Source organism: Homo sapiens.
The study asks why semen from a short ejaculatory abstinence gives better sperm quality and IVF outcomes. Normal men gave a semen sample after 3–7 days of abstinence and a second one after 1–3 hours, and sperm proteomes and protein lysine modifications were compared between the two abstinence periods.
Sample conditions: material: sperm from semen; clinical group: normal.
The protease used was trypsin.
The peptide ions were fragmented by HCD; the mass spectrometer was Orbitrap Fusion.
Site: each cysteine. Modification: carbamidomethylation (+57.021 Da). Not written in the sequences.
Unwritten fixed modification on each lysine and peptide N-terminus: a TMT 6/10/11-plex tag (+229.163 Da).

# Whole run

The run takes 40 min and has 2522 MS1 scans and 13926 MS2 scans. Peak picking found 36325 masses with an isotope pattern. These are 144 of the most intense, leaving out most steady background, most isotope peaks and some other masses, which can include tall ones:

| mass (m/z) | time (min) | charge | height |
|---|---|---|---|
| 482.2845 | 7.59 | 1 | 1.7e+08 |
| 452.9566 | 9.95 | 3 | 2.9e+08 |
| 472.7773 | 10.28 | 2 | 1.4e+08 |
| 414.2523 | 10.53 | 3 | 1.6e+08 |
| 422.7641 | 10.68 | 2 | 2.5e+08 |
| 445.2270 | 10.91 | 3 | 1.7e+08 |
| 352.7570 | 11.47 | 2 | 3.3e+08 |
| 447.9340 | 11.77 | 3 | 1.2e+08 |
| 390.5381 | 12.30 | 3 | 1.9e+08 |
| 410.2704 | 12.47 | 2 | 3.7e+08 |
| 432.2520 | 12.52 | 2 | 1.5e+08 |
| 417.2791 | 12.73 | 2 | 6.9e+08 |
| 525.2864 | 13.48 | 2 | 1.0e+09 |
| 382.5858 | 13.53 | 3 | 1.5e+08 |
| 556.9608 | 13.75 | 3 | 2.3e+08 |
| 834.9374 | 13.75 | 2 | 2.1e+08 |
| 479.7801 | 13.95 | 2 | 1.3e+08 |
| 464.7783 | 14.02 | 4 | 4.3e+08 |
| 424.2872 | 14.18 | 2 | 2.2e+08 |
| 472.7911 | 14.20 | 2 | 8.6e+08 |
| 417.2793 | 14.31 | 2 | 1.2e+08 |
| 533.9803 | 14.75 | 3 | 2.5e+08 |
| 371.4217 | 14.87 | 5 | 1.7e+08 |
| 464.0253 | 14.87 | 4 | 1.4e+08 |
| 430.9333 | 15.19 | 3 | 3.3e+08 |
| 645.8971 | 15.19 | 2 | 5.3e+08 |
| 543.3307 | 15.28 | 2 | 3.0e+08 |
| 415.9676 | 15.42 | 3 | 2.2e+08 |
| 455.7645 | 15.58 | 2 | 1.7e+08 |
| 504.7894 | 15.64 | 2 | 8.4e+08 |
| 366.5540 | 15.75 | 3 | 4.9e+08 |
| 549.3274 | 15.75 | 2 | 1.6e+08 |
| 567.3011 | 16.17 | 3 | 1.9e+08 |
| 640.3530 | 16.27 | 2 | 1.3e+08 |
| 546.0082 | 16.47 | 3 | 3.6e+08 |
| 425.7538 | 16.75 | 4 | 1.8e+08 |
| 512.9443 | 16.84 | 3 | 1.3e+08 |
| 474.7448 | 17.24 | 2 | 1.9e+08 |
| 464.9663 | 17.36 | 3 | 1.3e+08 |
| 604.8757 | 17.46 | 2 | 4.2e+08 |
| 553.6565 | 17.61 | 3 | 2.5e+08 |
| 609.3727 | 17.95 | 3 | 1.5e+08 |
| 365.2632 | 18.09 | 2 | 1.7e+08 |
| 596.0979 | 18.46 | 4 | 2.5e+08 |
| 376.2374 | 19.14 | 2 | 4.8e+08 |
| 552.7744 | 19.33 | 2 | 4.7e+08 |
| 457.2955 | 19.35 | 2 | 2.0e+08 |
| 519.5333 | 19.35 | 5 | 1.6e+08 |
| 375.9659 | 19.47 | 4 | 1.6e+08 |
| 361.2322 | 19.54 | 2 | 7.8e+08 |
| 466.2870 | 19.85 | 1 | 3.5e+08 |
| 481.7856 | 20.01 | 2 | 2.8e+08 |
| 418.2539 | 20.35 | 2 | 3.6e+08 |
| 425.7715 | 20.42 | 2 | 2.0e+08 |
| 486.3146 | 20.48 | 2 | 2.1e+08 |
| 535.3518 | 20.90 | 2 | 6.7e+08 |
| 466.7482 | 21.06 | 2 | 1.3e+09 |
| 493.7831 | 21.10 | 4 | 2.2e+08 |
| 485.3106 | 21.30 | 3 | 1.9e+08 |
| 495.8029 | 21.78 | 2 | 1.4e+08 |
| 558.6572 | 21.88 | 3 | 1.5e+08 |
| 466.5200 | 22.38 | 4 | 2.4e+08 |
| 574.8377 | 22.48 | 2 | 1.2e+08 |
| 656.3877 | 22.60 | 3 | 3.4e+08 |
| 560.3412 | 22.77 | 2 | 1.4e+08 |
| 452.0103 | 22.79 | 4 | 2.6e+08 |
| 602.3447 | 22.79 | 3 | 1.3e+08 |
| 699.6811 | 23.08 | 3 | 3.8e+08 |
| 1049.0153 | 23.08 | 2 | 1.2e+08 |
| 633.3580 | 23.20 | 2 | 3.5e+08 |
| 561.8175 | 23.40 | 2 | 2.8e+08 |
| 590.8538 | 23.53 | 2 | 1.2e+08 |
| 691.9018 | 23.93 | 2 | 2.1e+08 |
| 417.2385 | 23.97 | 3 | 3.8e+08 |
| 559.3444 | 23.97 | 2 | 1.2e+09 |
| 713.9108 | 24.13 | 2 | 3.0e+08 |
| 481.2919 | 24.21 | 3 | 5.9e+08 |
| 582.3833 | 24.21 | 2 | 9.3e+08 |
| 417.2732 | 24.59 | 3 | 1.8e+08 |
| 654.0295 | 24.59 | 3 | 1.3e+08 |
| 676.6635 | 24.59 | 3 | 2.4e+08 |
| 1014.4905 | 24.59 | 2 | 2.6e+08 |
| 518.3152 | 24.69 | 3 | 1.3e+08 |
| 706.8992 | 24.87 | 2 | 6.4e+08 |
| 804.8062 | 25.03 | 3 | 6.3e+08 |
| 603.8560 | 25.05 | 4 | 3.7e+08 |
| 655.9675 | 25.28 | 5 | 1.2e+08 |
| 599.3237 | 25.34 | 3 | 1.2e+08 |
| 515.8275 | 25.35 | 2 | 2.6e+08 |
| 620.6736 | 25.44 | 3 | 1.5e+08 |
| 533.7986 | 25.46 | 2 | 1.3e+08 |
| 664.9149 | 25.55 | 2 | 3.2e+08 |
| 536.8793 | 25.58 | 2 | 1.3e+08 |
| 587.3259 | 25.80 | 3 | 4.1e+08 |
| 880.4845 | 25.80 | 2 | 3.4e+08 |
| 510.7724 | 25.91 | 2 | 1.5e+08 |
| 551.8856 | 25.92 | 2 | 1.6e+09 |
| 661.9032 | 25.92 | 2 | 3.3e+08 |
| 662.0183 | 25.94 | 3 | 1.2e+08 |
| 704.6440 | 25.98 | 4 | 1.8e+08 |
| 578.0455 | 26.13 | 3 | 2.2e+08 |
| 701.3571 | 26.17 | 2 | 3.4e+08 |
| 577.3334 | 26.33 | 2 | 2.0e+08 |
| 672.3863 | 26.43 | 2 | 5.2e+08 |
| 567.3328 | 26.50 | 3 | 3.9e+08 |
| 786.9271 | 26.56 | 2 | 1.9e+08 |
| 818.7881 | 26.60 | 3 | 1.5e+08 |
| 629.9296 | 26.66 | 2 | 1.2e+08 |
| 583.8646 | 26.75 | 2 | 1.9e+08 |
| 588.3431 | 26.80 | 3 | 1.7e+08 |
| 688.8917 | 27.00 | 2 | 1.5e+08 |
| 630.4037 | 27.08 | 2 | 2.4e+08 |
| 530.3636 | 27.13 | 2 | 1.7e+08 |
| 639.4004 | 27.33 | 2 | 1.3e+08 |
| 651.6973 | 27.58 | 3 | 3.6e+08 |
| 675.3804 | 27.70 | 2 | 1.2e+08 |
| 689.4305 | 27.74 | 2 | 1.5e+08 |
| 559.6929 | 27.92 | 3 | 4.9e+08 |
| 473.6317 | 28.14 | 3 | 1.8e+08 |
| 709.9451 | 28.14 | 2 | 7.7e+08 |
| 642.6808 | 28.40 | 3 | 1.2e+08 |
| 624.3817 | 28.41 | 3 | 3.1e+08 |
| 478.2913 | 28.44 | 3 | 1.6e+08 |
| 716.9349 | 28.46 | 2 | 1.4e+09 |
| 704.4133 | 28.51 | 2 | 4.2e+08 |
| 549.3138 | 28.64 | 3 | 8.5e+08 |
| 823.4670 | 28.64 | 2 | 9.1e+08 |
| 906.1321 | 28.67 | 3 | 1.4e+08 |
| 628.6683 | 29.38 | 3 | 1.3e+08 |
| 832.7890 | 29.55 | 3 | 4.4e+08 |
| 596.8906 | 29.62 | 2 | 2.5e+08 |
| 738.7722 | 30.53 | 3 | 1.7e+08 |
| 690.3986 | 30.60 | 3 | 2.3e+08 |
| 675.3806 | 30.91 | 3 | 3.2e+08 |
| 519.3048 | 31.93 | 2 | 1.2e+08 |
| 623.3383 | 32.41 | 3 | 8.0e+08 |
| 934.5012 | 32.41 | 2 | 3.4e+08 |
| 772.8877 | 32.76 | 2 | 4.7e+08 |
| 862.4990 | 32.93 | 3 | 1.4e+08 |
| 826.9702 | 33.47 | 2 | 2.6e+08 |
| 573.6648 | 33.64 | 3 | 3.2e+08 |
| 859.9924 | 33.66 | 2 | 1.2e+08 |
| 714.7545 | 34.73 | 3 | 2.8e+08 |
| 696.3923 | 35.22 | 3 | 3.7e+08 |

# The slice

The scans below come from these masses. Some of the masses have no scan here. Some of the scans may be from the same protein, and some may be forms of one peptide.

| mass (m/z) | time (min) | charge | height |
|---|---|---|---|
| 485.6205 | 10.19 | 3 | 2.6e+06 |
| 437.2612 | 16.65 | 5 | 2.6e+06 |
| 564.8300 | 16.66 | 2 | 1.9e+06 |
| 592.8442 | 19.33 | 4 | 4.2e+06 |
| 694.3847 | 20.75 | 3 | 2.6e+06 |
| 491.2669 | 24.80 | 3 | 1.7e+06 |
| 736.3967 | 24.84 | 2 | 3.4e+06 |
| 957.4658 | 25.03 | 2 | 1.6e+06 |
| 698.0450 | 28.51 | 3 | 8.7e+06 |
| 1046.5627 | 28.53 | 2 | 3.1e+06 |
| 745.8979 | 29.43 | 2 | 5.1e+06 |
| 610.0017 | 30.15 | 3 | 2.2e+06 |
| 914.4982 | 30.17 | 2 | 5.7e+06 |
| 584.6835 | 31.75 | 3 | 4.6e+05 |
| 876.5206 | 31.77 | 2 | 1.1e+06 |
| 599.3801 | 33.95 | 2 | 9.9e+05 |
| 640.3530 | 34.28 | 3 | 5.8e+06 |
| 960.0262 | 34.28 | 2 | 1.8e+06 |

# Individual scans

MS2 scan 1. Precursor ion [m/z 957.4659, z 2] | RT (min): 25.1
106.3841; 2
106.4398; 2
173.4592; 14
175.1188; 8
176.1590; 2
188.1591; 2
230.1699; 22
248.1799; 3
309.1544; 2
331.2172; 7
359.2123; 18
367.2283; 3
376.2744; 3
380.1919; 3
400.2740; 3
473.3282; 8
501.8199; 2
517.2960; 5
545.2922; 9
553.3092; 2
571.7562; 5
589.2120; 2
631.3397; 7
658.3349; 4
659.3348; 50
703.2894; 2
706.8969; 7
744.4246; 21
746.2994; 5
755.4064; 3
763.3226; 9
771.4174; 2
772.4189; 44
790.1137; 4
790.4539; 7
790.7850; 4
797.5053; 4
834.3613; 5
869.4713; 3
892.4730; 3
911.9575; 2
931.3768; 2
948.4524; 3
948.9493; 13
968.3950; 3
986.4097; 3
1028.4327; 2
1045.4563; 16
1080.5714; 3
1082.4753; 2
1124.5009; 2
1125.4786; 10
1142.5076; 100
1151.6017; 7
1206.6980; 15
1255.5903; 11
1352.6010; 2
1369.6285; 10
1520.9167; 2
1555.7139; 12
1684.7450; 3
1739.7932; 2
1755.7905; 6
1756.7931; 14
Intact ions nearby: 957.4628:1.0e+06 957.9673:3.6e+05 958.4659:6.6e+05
Annotation:
m/z 175.1188: y1
m/z 763.3226: y6
m/z 834.3613: y7
m/z 1045.4563: y9
m/z 1142.5076: y10
m/z 571.7562: y10++
m/z 1255.5903: y11
m/z 1369.6285: y12
m/z 1555.7139: y13
m/z 359.2123: b1
m/z 545.2922: b2
m/z 659.3348: b3
m/z 772.4189: b4
m/z 869.4713: b5
m/z 1080.5714: b7
m/z 1151.6017: b8
m/z 1739.7932: b13
m/z 746.2994: y6-NH3
m/z 931.3768: y8-NH3
m/z 1028.4327: y9-NH3
m/z 1124.5009: y10-H2O
m/z 1125.4786: y10-NH3
m/z 1352.6010: y12-NH3
m/z 331.2172: a1
m/z 517.2960: a2
m/z 631.3397: a3
m/z 744.4246: a4
m/z 948.4524: parent-H2O++
m/z 948.9493: parent-NH3++
m/z 309.1544: int. PPN
m/z 380.1919: int. PPNA
m/z 589.2120: int. PACME
m/z 230.1699: whole tag
Leading candidate: EWNLPPNAPACMER (secure)

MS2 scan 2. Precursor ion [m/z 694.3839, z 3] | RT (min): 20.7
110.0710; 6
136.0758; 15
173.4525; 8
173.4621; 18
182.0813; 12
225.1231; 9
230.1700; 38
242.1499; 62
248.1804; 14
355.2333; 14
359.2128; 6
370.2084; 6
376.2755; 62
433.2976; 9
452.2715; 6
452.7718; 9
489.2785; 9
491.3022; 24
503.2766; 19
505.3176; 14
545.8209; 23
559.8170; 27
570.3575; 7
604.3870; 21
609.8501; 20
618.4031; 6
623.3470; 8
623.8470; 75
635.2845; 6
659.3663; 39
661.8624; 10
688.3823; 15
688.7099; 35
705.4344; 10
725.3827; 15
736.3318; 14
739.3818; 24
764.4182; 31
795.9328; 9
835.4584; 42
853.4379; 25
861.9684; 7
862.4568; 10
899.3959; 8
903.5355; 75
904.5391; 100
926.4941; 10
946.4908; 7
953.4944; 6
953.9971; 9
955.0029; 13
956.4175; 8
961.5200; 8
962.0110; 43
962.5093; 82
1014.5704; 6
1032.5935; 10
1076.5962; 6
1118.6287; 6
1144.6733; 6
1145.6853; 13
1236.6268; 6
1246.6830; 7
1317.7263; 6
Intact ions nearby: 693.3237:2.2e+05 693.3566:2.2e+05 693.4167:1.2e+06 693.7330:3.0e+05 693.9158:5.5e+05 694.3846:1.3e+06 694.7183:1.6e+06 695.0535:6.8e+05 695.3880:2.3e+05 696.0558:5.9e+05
Annotation:
m/z 376.2755: y1
m/z 491.3022: y2
m/z 604.3870: y3
m/z 764.4182: y4
m/z 835.4584: y5
m/z 1076.5962: y7
m/z 1236.6268: y8
m/z 861.9684: y10++
m/z 359.2128: b1
m/z 503.2766: b4++
m/z 1118.6287: b5
m/z 559.8170: b5++
m/z 1246.6830: b6
m/z 623.8470: b6++
m/z 1317.7263: b7
m/z 659.3663: b7++
m/z 739.3818: b8++
m/z 853.4379: b10++
m/z 946.4908: y6-NH3
m/z 688.3823: parent-H2O+++
m/z 688.7099: parent-NH3+++
m/z 230.1700: whole tag
Leading candidate: EKECLQACLDK (secure)

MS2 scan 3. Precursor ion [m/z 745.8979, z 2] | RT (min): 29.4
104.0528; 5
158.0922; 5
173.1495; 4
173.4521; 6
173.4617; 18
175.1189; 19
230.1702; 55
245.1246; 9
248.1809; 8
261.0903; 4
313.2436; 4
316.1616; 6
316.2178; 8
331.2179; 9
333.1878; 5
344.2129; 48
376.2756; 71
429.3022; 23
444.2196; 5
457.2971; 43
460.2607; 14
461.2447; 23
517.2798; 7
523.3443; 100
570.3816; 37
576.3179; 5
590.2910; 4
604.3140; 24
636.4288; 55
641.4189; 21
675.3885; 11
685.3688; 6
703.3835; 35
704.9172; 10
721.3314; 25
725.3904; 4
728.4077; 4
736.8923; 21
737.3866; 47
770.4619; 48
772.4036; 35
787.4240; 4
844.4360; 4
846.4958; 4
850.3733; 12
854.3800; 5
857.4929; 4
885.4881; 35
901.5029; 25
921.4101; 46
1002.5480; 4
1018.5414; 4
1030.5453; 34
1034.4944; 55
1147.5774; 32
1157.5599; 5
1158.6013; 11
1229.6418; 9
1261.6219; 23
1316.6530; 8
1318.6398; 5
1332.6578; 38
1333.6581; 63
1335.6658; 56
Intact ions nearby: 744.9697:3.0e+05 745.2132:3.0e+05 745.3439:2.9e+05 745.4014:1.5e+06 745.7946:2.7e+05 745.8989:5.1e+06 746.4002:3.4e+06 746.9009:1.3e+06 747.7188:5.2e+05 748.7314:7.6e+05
Annotation:
m/z 175.1189: y1
m/z 333.1878: y3
m/z 461.2447: y4
m/z 590.2910: y5
m/z 721.3314: y6
m/z 850.3733: y7
m/z 921.4101: y8
m/z 1034.4944: y9
m/z 1147.5774: y10
m/z 344.2129: b1
m/z 457.2971: b2
m/z 570.3816: b3
m/z 641.4189: b4
m/z 770.4619: b5
m/z 901.5029: b6
m/z 1030.5453: b7
m/z 1158.6013: b8
m/z 1229.6418: b9
m/z 158.0922: y1-NH3
m/z 245.1246: y2-NH3
m/z 316.1616: y3-NH3
m/z 444.2196: y4-NH3
m/z 316.2178: a1
m/z 429.3022: a2
m/z 1002.5480: a7
m/z 736.8923: parent-H2O++
m/z 737.3866: parent-NH3++
m/z 261.0903: int. EM
m/z 104.0528: M immonium
m/z 230.1702: whole tag
Leading candidate: NIIAEMEQASR (secure)

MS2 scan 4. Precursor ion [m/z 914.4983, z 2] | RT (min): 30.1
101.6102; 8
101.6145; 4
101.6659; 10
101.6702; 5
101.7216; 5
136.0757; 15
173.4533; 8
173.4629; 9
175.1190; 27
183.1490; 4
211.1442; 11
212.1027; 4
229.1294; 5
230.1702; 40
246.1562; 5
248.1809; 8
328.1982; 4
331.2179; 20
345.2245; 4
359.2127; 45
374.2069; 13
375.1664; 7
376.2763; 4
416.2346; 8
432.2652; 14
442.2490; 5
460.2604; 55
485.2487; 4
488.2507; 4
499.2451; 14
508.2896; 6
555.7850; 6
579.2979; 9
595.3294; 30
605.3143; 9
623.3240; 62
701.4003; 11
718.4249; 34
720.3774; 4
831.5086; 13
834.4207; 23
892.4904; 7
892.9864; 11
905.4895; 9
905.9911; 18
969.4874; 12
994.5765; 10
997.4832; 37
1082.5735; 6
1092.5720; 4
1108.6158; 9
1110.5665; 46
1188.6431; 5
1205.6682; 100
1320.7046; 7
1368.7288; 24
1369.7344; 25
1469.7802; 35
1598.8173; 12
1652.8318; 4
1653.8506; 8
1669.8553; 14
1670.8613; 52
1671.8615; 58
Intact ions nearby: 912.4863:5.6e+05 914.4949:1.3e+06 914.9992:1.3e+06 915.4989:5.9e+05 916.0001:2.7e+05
Annotation:
m/z 175.1190: y1
m/z 246.1562: y2
m/z 345.2245: y3
m/z 508.2896: y4
m/z 718.4249: y6
m/z 831.5086: y7
m/z 994.5765: y8
m/z 1108.6158: y9
m/z 1205.6682: y10
m/z 1368.7288: y11
m/z 1469.7802: y12
m/z 359.2127: b1
m/z 460.2604: b2
m/z 623.3240: b3
m/z 720.3774: b4
m/z 834.4207: b5
m/z 997.4832: b6
m/z 1110.5665: b7
m/z 1320.7046: b9
m/z 229.1294: y2-NH3
m/z 328.1982: y3-NH3
m/z 701.4003: y6-NH3
m/z 1188.6431: y10-NH3
m/z 442.2490: b2-H2O
m/z 605.3143: b3-H2O
m/z 331.2179: a1
m/z 432.2652: a2
m/z 595.3294: a3
m/z 969.4874: a6
m/z 1082.5735: a7
m/z 905.4895: parent-H2O++
m/z 905.9911: parent-NH3++
m/z 183.1490: int. LP-CO
m/z 211.1442: int. LP
m/z 212.1027: int. PN
m/z 374.2069: int. YLP
m/z 375.1664: int. YPN
m/z 488.2507: int. PNYL
m/z 136.0757: Y immonium
m/z 230.1702: whole tag
m/z 1369.7344: y11 isotope
Leading candidate: ETYPNYLPLYVAR (secure)

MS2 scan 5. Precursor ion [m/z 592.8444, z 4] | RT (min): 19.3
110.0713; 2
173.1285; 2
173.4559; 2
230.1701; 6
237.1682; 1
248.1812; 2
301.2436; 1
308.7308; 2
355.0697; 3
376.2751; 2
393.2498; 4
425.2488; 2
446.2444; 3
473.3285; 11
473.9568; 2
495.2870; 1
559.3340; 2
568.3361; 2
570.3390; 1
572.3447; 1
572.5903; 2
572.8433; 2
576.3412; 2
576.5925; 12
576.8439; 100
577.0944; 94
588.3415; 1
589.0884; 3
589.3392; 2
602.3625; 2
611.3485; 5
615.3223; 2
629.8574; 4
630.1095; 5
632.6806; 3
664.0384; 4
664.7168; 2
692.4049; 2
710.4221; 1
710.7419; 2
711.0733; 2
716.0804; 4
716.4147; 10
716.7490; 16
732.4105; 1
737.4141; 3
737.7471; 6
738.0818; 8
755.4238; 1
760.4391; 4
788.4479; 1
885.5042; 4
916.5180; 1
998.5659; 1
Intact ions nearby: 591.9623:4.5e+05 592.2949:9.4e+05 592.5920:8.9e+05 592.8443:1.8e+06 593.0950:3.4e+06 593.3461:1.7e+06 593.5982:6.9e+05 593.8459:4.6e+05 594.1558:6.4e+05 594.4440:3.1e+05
Annotation:
m/z 376.2751: y1
m/z 473.3285: y2
m/z 237.1682: y2++
m/z 602.3625: y3
m/z 788.4479: y4
m/z 885.5042: y5
m/z 760.4391: y8++
m/z 664.7168: y10+++
m/z 425.2488: b3++
m/z 495.2870: b6+++
m/z 632.6806: b9+++
m/z 576.8439: parent-CH4SO++++
m/z 588.3415: parent-H2O++++
m/z 230.1701: whole tag
m/z 577.0944: parent-CH4SO++++ isotope
Leading candidate: M[+15.9949]KN[+0.9840]YNKPWEPK (favoured)

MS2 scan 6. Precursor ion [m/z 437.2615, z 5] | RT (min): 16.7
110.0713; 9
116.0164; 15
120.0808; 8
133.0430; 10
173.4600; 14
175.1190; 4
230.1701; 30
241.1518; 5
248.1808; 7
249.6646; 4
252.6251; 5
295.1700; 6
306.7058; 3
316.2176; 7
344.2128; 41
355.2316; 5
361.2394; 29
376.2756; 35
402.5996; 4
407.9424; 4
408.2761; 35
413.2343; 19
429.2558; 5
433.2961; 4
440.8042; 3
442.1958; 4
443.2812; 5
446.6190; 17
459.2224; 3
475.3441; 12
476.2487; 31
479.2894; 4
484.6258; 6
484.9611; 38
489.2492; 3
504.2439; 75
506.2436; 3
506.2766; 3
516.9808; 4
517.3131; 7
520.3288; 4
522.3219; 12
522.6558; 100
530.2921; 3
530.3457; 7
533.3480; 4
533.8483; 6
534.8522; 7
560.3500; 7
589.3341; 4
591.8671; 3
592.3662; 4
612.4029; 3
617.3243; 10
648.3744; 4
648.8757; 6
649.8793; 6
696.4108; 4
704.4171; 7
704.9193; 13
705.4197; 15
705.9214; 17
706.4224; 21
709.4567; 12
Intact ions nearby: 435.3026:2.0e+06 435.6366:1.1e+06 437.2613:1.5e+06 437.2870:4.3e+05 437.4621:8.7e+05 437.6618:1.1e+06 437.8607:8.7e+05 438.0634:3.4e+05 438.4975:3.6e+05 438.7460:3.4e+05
Annotation:
m/z 376.2756: y1
m/z 475.3441: y2
m/z 612.4029: y3
m/z 306.7058: y3++
m/z 709.4567: y4
m/z 355.2316: y4++
m/z 408.2761: y6+++
m/z 446.6190: y7+++
m/z 484.9611: y8+++
m/z 522.6558: y9+++
m/z 560.3500: y10+++
m/z 344.2128: b1
m/z 504.2439: b2
m/z 617.3243: b3
m/z 316.2176: a1
m/z 476.2487: a2
m/z 589.3341: a3
m/z 110.0713: H immonium
m/z 133.0430: C(cam) immonium
m/z 230.1701: whole tag
Leading candidate: NCILDDKRPHVK (secure)

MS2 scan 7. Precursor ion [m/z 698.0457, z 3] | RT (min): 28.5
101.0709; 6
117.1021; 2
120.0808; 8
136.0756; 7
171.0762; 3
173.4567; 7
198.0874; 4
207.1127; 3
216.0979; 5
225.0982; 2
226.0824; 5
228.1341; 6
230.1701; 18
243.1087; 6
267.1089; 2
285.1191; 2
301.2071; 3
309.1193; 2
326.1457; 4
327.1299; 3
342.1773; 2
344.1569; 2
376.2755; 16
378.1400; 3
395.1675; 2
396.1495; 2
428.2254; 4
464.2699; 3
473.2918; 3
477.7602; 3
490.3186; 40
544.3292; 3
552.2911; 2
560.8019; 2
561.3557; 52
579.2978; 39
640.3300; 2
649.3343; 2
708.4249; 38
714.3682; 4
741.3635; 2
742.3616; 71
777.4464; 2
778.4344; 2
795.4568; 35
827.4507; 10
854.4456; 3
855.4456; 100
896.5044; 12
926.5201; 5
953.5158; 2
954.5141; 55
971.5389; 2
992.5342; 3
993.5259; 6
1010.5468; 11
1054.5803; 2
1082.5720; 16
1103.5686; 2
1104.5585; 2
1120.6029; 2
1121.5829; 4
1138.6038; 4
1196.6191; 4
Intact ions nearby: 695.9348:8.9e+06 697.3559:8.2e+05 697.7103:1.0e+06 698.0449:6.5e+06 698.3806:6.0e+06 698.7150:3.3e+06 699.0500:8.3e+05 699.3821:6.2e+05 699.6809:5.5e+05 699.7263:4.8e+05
Annotation:
m/z 376.2755: y1
m/z 490.3186: y2
m/z 561.3557: y3
m/z 708.4249: y4
m/z 795.4568: y5
m/z 896.5044: y6
m/z 1010.5468: y7
m/z 1138.6038: y8
m/z 301.2071: b1
m/z 464.2699: b2
m/z 579.2978: b3
m/z 742.3616: b4
m/z 855.4456: b5
m/z 954.5141: b6
m/z 1082.5720: b7
m/z 1196.6191: b8
m/z 473.2918: y2-NH3
m/z 544.3292: y3-NH3
m/z 777.4464: y5-H2O
m/z 778.4344: y5-NH3
m/z 992.5342: y7-H2O
m/z 993.5259: y7-NH3
m/z 1120.6029: y8-H2O
m/z 1121.5829: y8-NH3
m/z 560.8019: y8-H2O++
m/z 714.3682: a4
m/z 827.4507: a5
m/z 926.5201: a6
m/z 1054.5803: a7
m/z 198.0874: int. NT-H2O
m/z 216.0979: int. NT
m/z 228.1341: int. VQ
m/z 243.1087: int. QN
m/z 326.1457: int. QNT-H2O
m/z 342.1773: int. VQN
m/z 344.1569: int. QNT
m/z 101.0709: Q immonium
m/z 120.0808: F immonium
m/z 136.0756: Y immonium
m/z 230.1701: whole tag
Leading candidate: AYDYLVQNTSFANK (secure)

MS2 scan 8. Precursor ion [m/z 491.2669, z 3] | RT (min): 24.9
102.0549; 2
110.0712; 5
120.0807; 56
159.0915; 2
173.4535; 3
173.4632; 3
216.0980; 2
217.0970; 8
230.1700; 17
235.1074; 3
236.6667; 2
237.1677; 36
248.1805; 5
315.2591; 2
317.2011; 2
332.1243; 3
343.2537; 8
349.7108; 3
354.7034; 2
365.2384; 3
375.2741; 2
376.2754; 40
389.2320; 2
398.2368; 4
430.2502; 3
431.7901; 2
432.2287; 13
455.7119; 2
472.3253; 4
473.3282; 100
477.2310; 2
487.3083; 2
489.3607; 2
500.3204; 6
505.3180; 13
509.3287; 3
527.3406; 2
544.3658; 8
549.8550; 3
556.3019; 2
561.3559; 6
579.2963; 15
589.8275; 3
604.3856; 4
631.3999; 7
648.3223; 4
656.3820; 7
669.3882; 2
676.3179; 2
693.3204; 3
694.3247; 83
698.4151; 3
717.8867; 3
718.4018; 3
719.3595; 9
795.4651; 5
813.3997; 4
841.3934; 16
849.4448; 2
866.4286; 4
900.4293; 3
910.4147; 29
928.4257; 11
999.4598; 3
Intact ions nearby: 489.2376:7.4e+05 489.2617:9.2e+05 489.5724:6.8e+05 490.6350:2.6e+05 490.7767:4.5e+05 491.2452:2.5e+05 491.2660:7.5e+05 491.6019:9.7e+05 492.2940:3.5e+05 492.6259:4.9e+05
Annotation:
m/z 376.2754: y1
m/z 473.3282: y2
m/z 237.1677: y2++
m/z 544.3658: y3
m/z 631.3999: y4
m/z 317.2011: b1
m/z 432.2287: b2
m/z 579.2963: b3
m/z 694.3247: b4
m/z 841.3934: b5
m/z 928.4257: b6
m/z 999.4598: b7
m/z 527.3406: y3-NH3
m/z 676.3179: b4-H2O
m/z 910.4147: b6-H2O
m/z 813.3997: a5
m/z 900.4293: a6
m/z 217.0970: int. FS-H2O
m/z 235.1074: int. FS
m/z 120.0807: F immonium
m/z 230.1700: whole tag
Leading candidate: SDFDFSAPK (secure)
Further peaks fit a co-eluting peptide: EGMTAFVEK/3 at m/z 490.61, with y2 505.3180, y3 604.3856, b4 648.3223, b5 719.3595, b6 866.4286

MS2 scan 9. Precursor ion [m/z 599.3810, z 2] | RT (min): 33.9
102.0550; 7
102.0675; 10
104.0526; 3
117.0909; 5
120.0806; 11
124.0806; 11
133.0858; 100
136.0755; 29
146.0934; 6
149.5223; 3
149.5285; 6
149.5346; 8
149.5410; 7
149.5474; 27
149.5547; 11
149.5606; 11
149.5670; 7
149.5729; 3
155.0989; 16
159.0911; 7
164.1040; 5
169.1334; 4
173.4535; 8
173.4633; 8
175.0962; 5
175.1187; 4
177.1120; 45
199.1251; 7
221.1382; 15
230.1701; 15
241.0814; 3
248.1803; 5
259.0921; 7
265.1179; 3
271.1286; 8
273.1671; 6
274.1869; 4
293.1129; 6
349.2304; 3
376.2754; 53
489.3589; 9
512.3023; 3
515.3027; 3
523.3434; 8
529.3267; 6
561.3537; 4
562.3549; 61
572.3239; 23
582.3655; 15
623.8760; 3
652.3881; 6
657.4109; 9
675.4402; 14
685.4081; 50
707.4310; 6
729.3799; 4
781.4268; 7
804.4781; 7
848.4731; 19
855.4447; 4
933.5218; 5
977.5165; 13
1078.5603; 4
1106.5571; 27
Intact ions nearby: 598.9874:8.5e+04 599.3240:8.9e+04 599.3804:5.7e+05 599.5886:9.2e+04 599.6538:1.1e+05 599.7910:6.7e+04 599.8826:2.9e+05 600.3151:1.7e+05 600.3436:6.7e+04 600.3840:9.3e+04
Annotation: none made
Leading candidate: no peptide assigned

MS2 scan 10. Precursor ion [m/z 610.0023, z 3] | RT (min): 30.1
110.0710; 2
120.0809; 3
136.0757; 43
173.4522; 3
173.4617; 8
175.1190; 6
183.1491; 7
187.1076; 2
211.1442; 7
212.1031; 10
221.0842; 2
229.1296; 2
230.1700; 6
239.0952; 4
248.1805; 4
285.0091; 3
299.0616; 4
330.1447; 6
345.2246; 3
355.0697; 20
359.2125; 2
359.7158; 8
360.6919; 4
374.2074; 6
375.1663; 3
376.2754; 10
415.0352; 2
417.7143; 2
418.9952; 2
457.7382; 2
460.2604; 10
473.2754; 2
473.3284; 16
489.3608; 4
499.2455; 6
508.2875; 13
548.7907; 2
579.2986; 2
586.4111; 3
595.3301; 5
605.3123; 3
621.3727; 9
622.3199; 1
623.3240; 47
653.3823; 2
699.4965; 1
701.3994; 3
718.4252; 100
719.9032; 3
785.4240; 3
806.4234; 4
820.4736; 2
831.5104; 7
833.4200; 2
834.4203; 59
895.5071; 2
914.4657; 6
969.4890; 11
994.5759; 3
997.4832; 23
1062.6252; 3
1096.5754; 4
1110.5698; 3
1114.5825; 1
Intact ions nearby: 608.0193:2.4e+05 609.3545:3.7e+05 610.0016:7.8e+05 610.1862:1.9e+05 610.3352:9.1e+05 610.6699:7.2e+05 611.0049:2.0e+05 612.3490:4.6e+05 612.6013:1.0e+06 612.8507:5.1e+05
The same neutral mass as scan 4, in a different charge state and at about the same time. Shared peaks include scan 4's b6, b7, y1, y3, y4, y6, y7 and y8.
Annotation:
m/z 175.1190: y1
m/z 345.2246: y3
m/z 508.2875: y4
m/z 621.3727: y5
m/z 718.4252: y6
m/z 359.7158: y6++
m/z 831.5104: y7
m/z 994.5759: y8
m/z 359.2125: b1
m/z 460.2604: b2
m/z 623.3240: b3
m/z 834.4203: b5
m/z 997.4832: b6
m/z 1110.5698: b7
m/z 229.1296: y2-NH3
m/z 701.3994: y6-NH3
m/z 605.3123: b3-H2O
m/z 595.3301: a3
m/z 806.4234: a5
m/z 969.4890: a6
m/z 183.1491: int. LP-CO
m/z 211.1442: int. LP
m/z 212.1031: int. PN
m/z 374.2074: int. YLP
m/z 375.1663: int. YPN
m/z 473.2754: int. PLYV
m/z 136.0757: Y immonium
m/z 230.1700: whole tag
Leading candidate: ETYPNYLPLYVAR (secure)

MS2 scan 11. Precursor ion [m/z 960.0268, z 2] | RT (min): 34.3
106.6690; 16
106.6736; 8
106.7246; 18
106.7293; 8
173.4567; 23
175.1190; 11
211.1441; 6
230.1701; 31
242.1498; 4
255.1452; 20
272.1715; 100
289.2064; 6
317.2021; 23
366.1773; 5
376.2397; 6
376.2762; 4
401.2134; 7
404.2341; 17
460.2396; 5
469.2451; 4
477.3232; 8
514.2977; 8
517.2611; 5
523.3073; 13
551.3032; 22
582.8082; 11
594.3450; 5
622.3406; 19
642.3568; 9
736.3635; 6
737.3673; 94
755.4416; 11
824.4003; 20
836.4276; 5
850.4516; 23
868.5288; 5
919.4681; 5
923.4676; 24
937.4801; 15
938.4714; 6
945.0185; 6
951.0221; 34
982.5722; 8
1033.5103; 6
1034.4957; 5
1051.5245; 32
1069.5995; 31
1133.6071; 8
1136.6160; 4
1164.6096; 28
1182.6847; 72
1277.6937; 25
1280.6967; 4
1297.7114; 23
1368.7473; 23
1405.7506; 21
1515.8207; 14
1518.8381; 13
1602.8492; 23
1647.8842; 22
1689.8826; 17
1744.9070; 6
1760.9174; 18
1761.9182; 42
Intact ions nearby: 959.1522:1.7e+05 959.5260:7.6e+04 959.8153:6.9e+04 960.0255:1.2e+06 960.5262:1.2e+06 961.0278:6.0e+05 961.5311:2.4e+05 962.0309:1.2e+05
Annotation:
m/z 175.1190: y1
m/z 272.1715: y2
m/z 401.2134: y3
m/z 514.2977: y4
m/z 642.3568: y5
m/z 755.4416: y6
m/z 868.5288: y7
m/z 982.5722: y8
m/z 1069.5995: y9
m/z 1182.6847: y10
m/z 1297.7114: y11
m/z 1368.7473: y12
m/z 1515.8207: y13
m/z 1602.8492: y14
m/z 317.2021: b1
m/z 404.2341: b2
m/z 551.3032: b3
m/z 622.3406: b4
m/z 737.3673: b5
m/z 850.4516: b6
m/z 937.4801: b7
m/z 1051.5245: b8
m/z 1164.6096: b9
m/z 1277.6937: b10
m/z 1405.7506: b11
m/z 1518.8381: b12
m/z 1647.8842: b13
m/z 255.1452: y2-NH3
m/z 919.4681: b7-H2O
m/z 1033.5103: b8-H2O
m/z 1034.4957: b8-NH3
m/z 289.2064: a1
m/z 376.2397: a2
m/z 523.3073: a3
m/z 594.3450: a4
m/z 1136.6160: a9
m/z 951.0221: parent-H2O++
m/z 242.1498: int. LQ
m/z 230.1701: whole tag
Leading candidate: SSFADISNLLQIEPR (secure)

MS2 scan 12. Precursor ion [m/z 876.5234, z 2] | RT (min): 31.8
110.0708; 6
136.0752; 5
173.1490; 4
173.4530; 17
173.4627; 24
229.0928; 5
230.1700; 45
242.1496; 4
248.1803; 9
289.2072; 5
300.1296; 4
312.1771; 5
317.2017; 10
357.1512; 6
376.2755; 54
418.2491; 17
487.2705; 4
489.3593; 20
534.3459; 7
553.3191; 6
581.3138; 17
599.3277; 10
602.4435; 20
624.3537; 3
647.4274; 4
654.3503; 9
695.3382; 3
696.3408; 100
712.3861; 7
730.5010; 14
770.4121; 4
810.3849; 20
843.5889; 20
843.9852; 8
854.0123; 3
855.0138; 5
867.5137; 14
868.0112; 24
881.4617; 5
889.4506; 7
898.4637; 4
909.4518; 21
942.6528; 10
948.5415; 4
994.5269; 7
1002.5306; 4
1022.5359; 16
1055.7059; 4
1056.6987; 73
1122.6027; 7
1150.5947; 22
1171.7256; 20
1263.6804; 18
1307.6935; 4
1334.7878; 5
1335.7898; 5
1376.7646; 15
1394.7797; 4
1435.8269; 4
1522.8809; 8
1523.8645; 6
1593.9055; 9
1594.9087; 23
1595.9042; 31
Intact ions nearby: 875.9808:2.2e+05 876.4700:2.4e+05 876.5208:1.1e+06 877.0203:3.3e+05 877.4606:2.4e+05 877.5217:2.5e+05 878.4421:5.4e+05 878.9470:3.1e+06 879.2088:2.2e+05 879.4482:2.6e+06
Annotation:
m/z 376.2755: y1
m/z 489.3593: y2
m/z 602.4435: y3
m/z 730.5010: y4
m/z 843.5889: y5
m/z 942.6528: y6
m/z 1056.6987: y7
m/z 1171.7256: y8
m/z 1334.7878: y9
m/z 1435.8269: y10
m/z 317.2017: b1
m/z 418.2491: b2
m/z 581.3138: b3
m/z 696.3408: b4
m/z 810.3849: b5
m/z 909.4518: b6
m/z 1022.5359: b7
m/z 1150.5947: b8
m/z 1263.6804: b9
m/z 1376.7646: b10
m/z 289.2072: a1
m/z 553.3191: a3
m/z 881.4617: a6
m/z 1122.6027: a8
m/z 867.5137: parent-H2O++
m/z 868.0112: parent-NH3++
m/z 242.1496: int. LQ
m/z 136.0752: Y immonium
m/z 230.1700: whole tag
m/z 1335.7898: y9 isotope
Leading candidate: STYN[+0.9840]NVLQLIK (secure)

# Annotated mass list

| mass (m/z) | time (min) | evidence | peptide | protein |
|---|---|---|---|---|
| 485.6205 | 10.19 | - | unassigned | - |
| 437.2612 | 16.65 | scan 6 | NCILDDKRPHVK | VPS13A |
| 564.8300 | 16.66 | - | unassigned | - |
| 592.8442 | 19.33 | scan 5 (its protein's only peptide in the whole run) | M[+15.9949]KN[+0.9840]YNKPWEPK (uncertain) | MT-ATP8, if the peptide is right (rests on one peptide) |
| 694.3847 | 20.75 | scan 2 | EKECLQACLDK | TSGA10 |
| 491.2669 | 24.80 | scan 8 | SDFDFSAPK | VPS13A |
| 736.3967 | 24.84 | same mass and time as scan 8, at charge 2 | SDFDFSAPK | VPS13A |
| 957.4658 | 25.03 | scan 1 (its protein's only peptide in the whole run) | EWNLPPNAPACMER | WDR77 (rests on one peptide) |
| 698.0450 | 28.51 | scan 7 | AYDYLVQNTSFANK | TPP2 |
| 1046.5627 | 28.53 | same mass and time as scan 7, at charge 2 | AYDYLVQNTSFANK | TPP2 |
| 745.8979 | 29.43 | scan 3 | NIIAEMEQASR | TSGA10 |
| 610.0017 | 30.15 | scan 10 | ETYPNYLPLYVAR | TPP2 |
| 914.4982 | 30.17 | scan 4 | ETYPNYLPLYVAR | TPP2 |
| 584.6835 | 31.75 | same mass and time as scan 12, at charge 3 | STYN[+0.9840]NVLQLIK | VPS13A |
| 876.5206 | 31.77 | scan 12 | STYN[+0.9840]NVLQLIK | VPS13A |
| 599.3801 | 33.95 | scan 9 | unassigned | - |
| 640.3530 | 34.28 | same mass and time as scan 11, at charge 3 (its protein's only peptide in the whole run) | SSFADISNLLQIEPR | TOMM34 (rests on one peptide) |
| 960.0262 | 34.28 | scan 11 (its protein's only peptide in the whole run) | SSFADISNLLQIEPR | TOMM34 (rests on one peptide) |

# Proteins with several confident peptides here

- Scans 2 and 3: 2 peptides of Testis-specific gene 10 protein (TSGA10, Q9BZW7). These scans cover residues 269-279 and 303-313 of its 698 residues.
- Scans 4, 7 and 10: 2 peptides of Tripeptidyl-peptidase 2 (TPP2, P29144). These scans cover residues 507-520 and 1047-1059 of its 1249 residues.
- Scans 6, 8 and 12: 3 peptides of Intermembrane lipid transfer protein VPS13A (VPS13A, Q96RL7). These scans cover residues 268-276, 978-988 and 1455-1466 of its 3174 residues.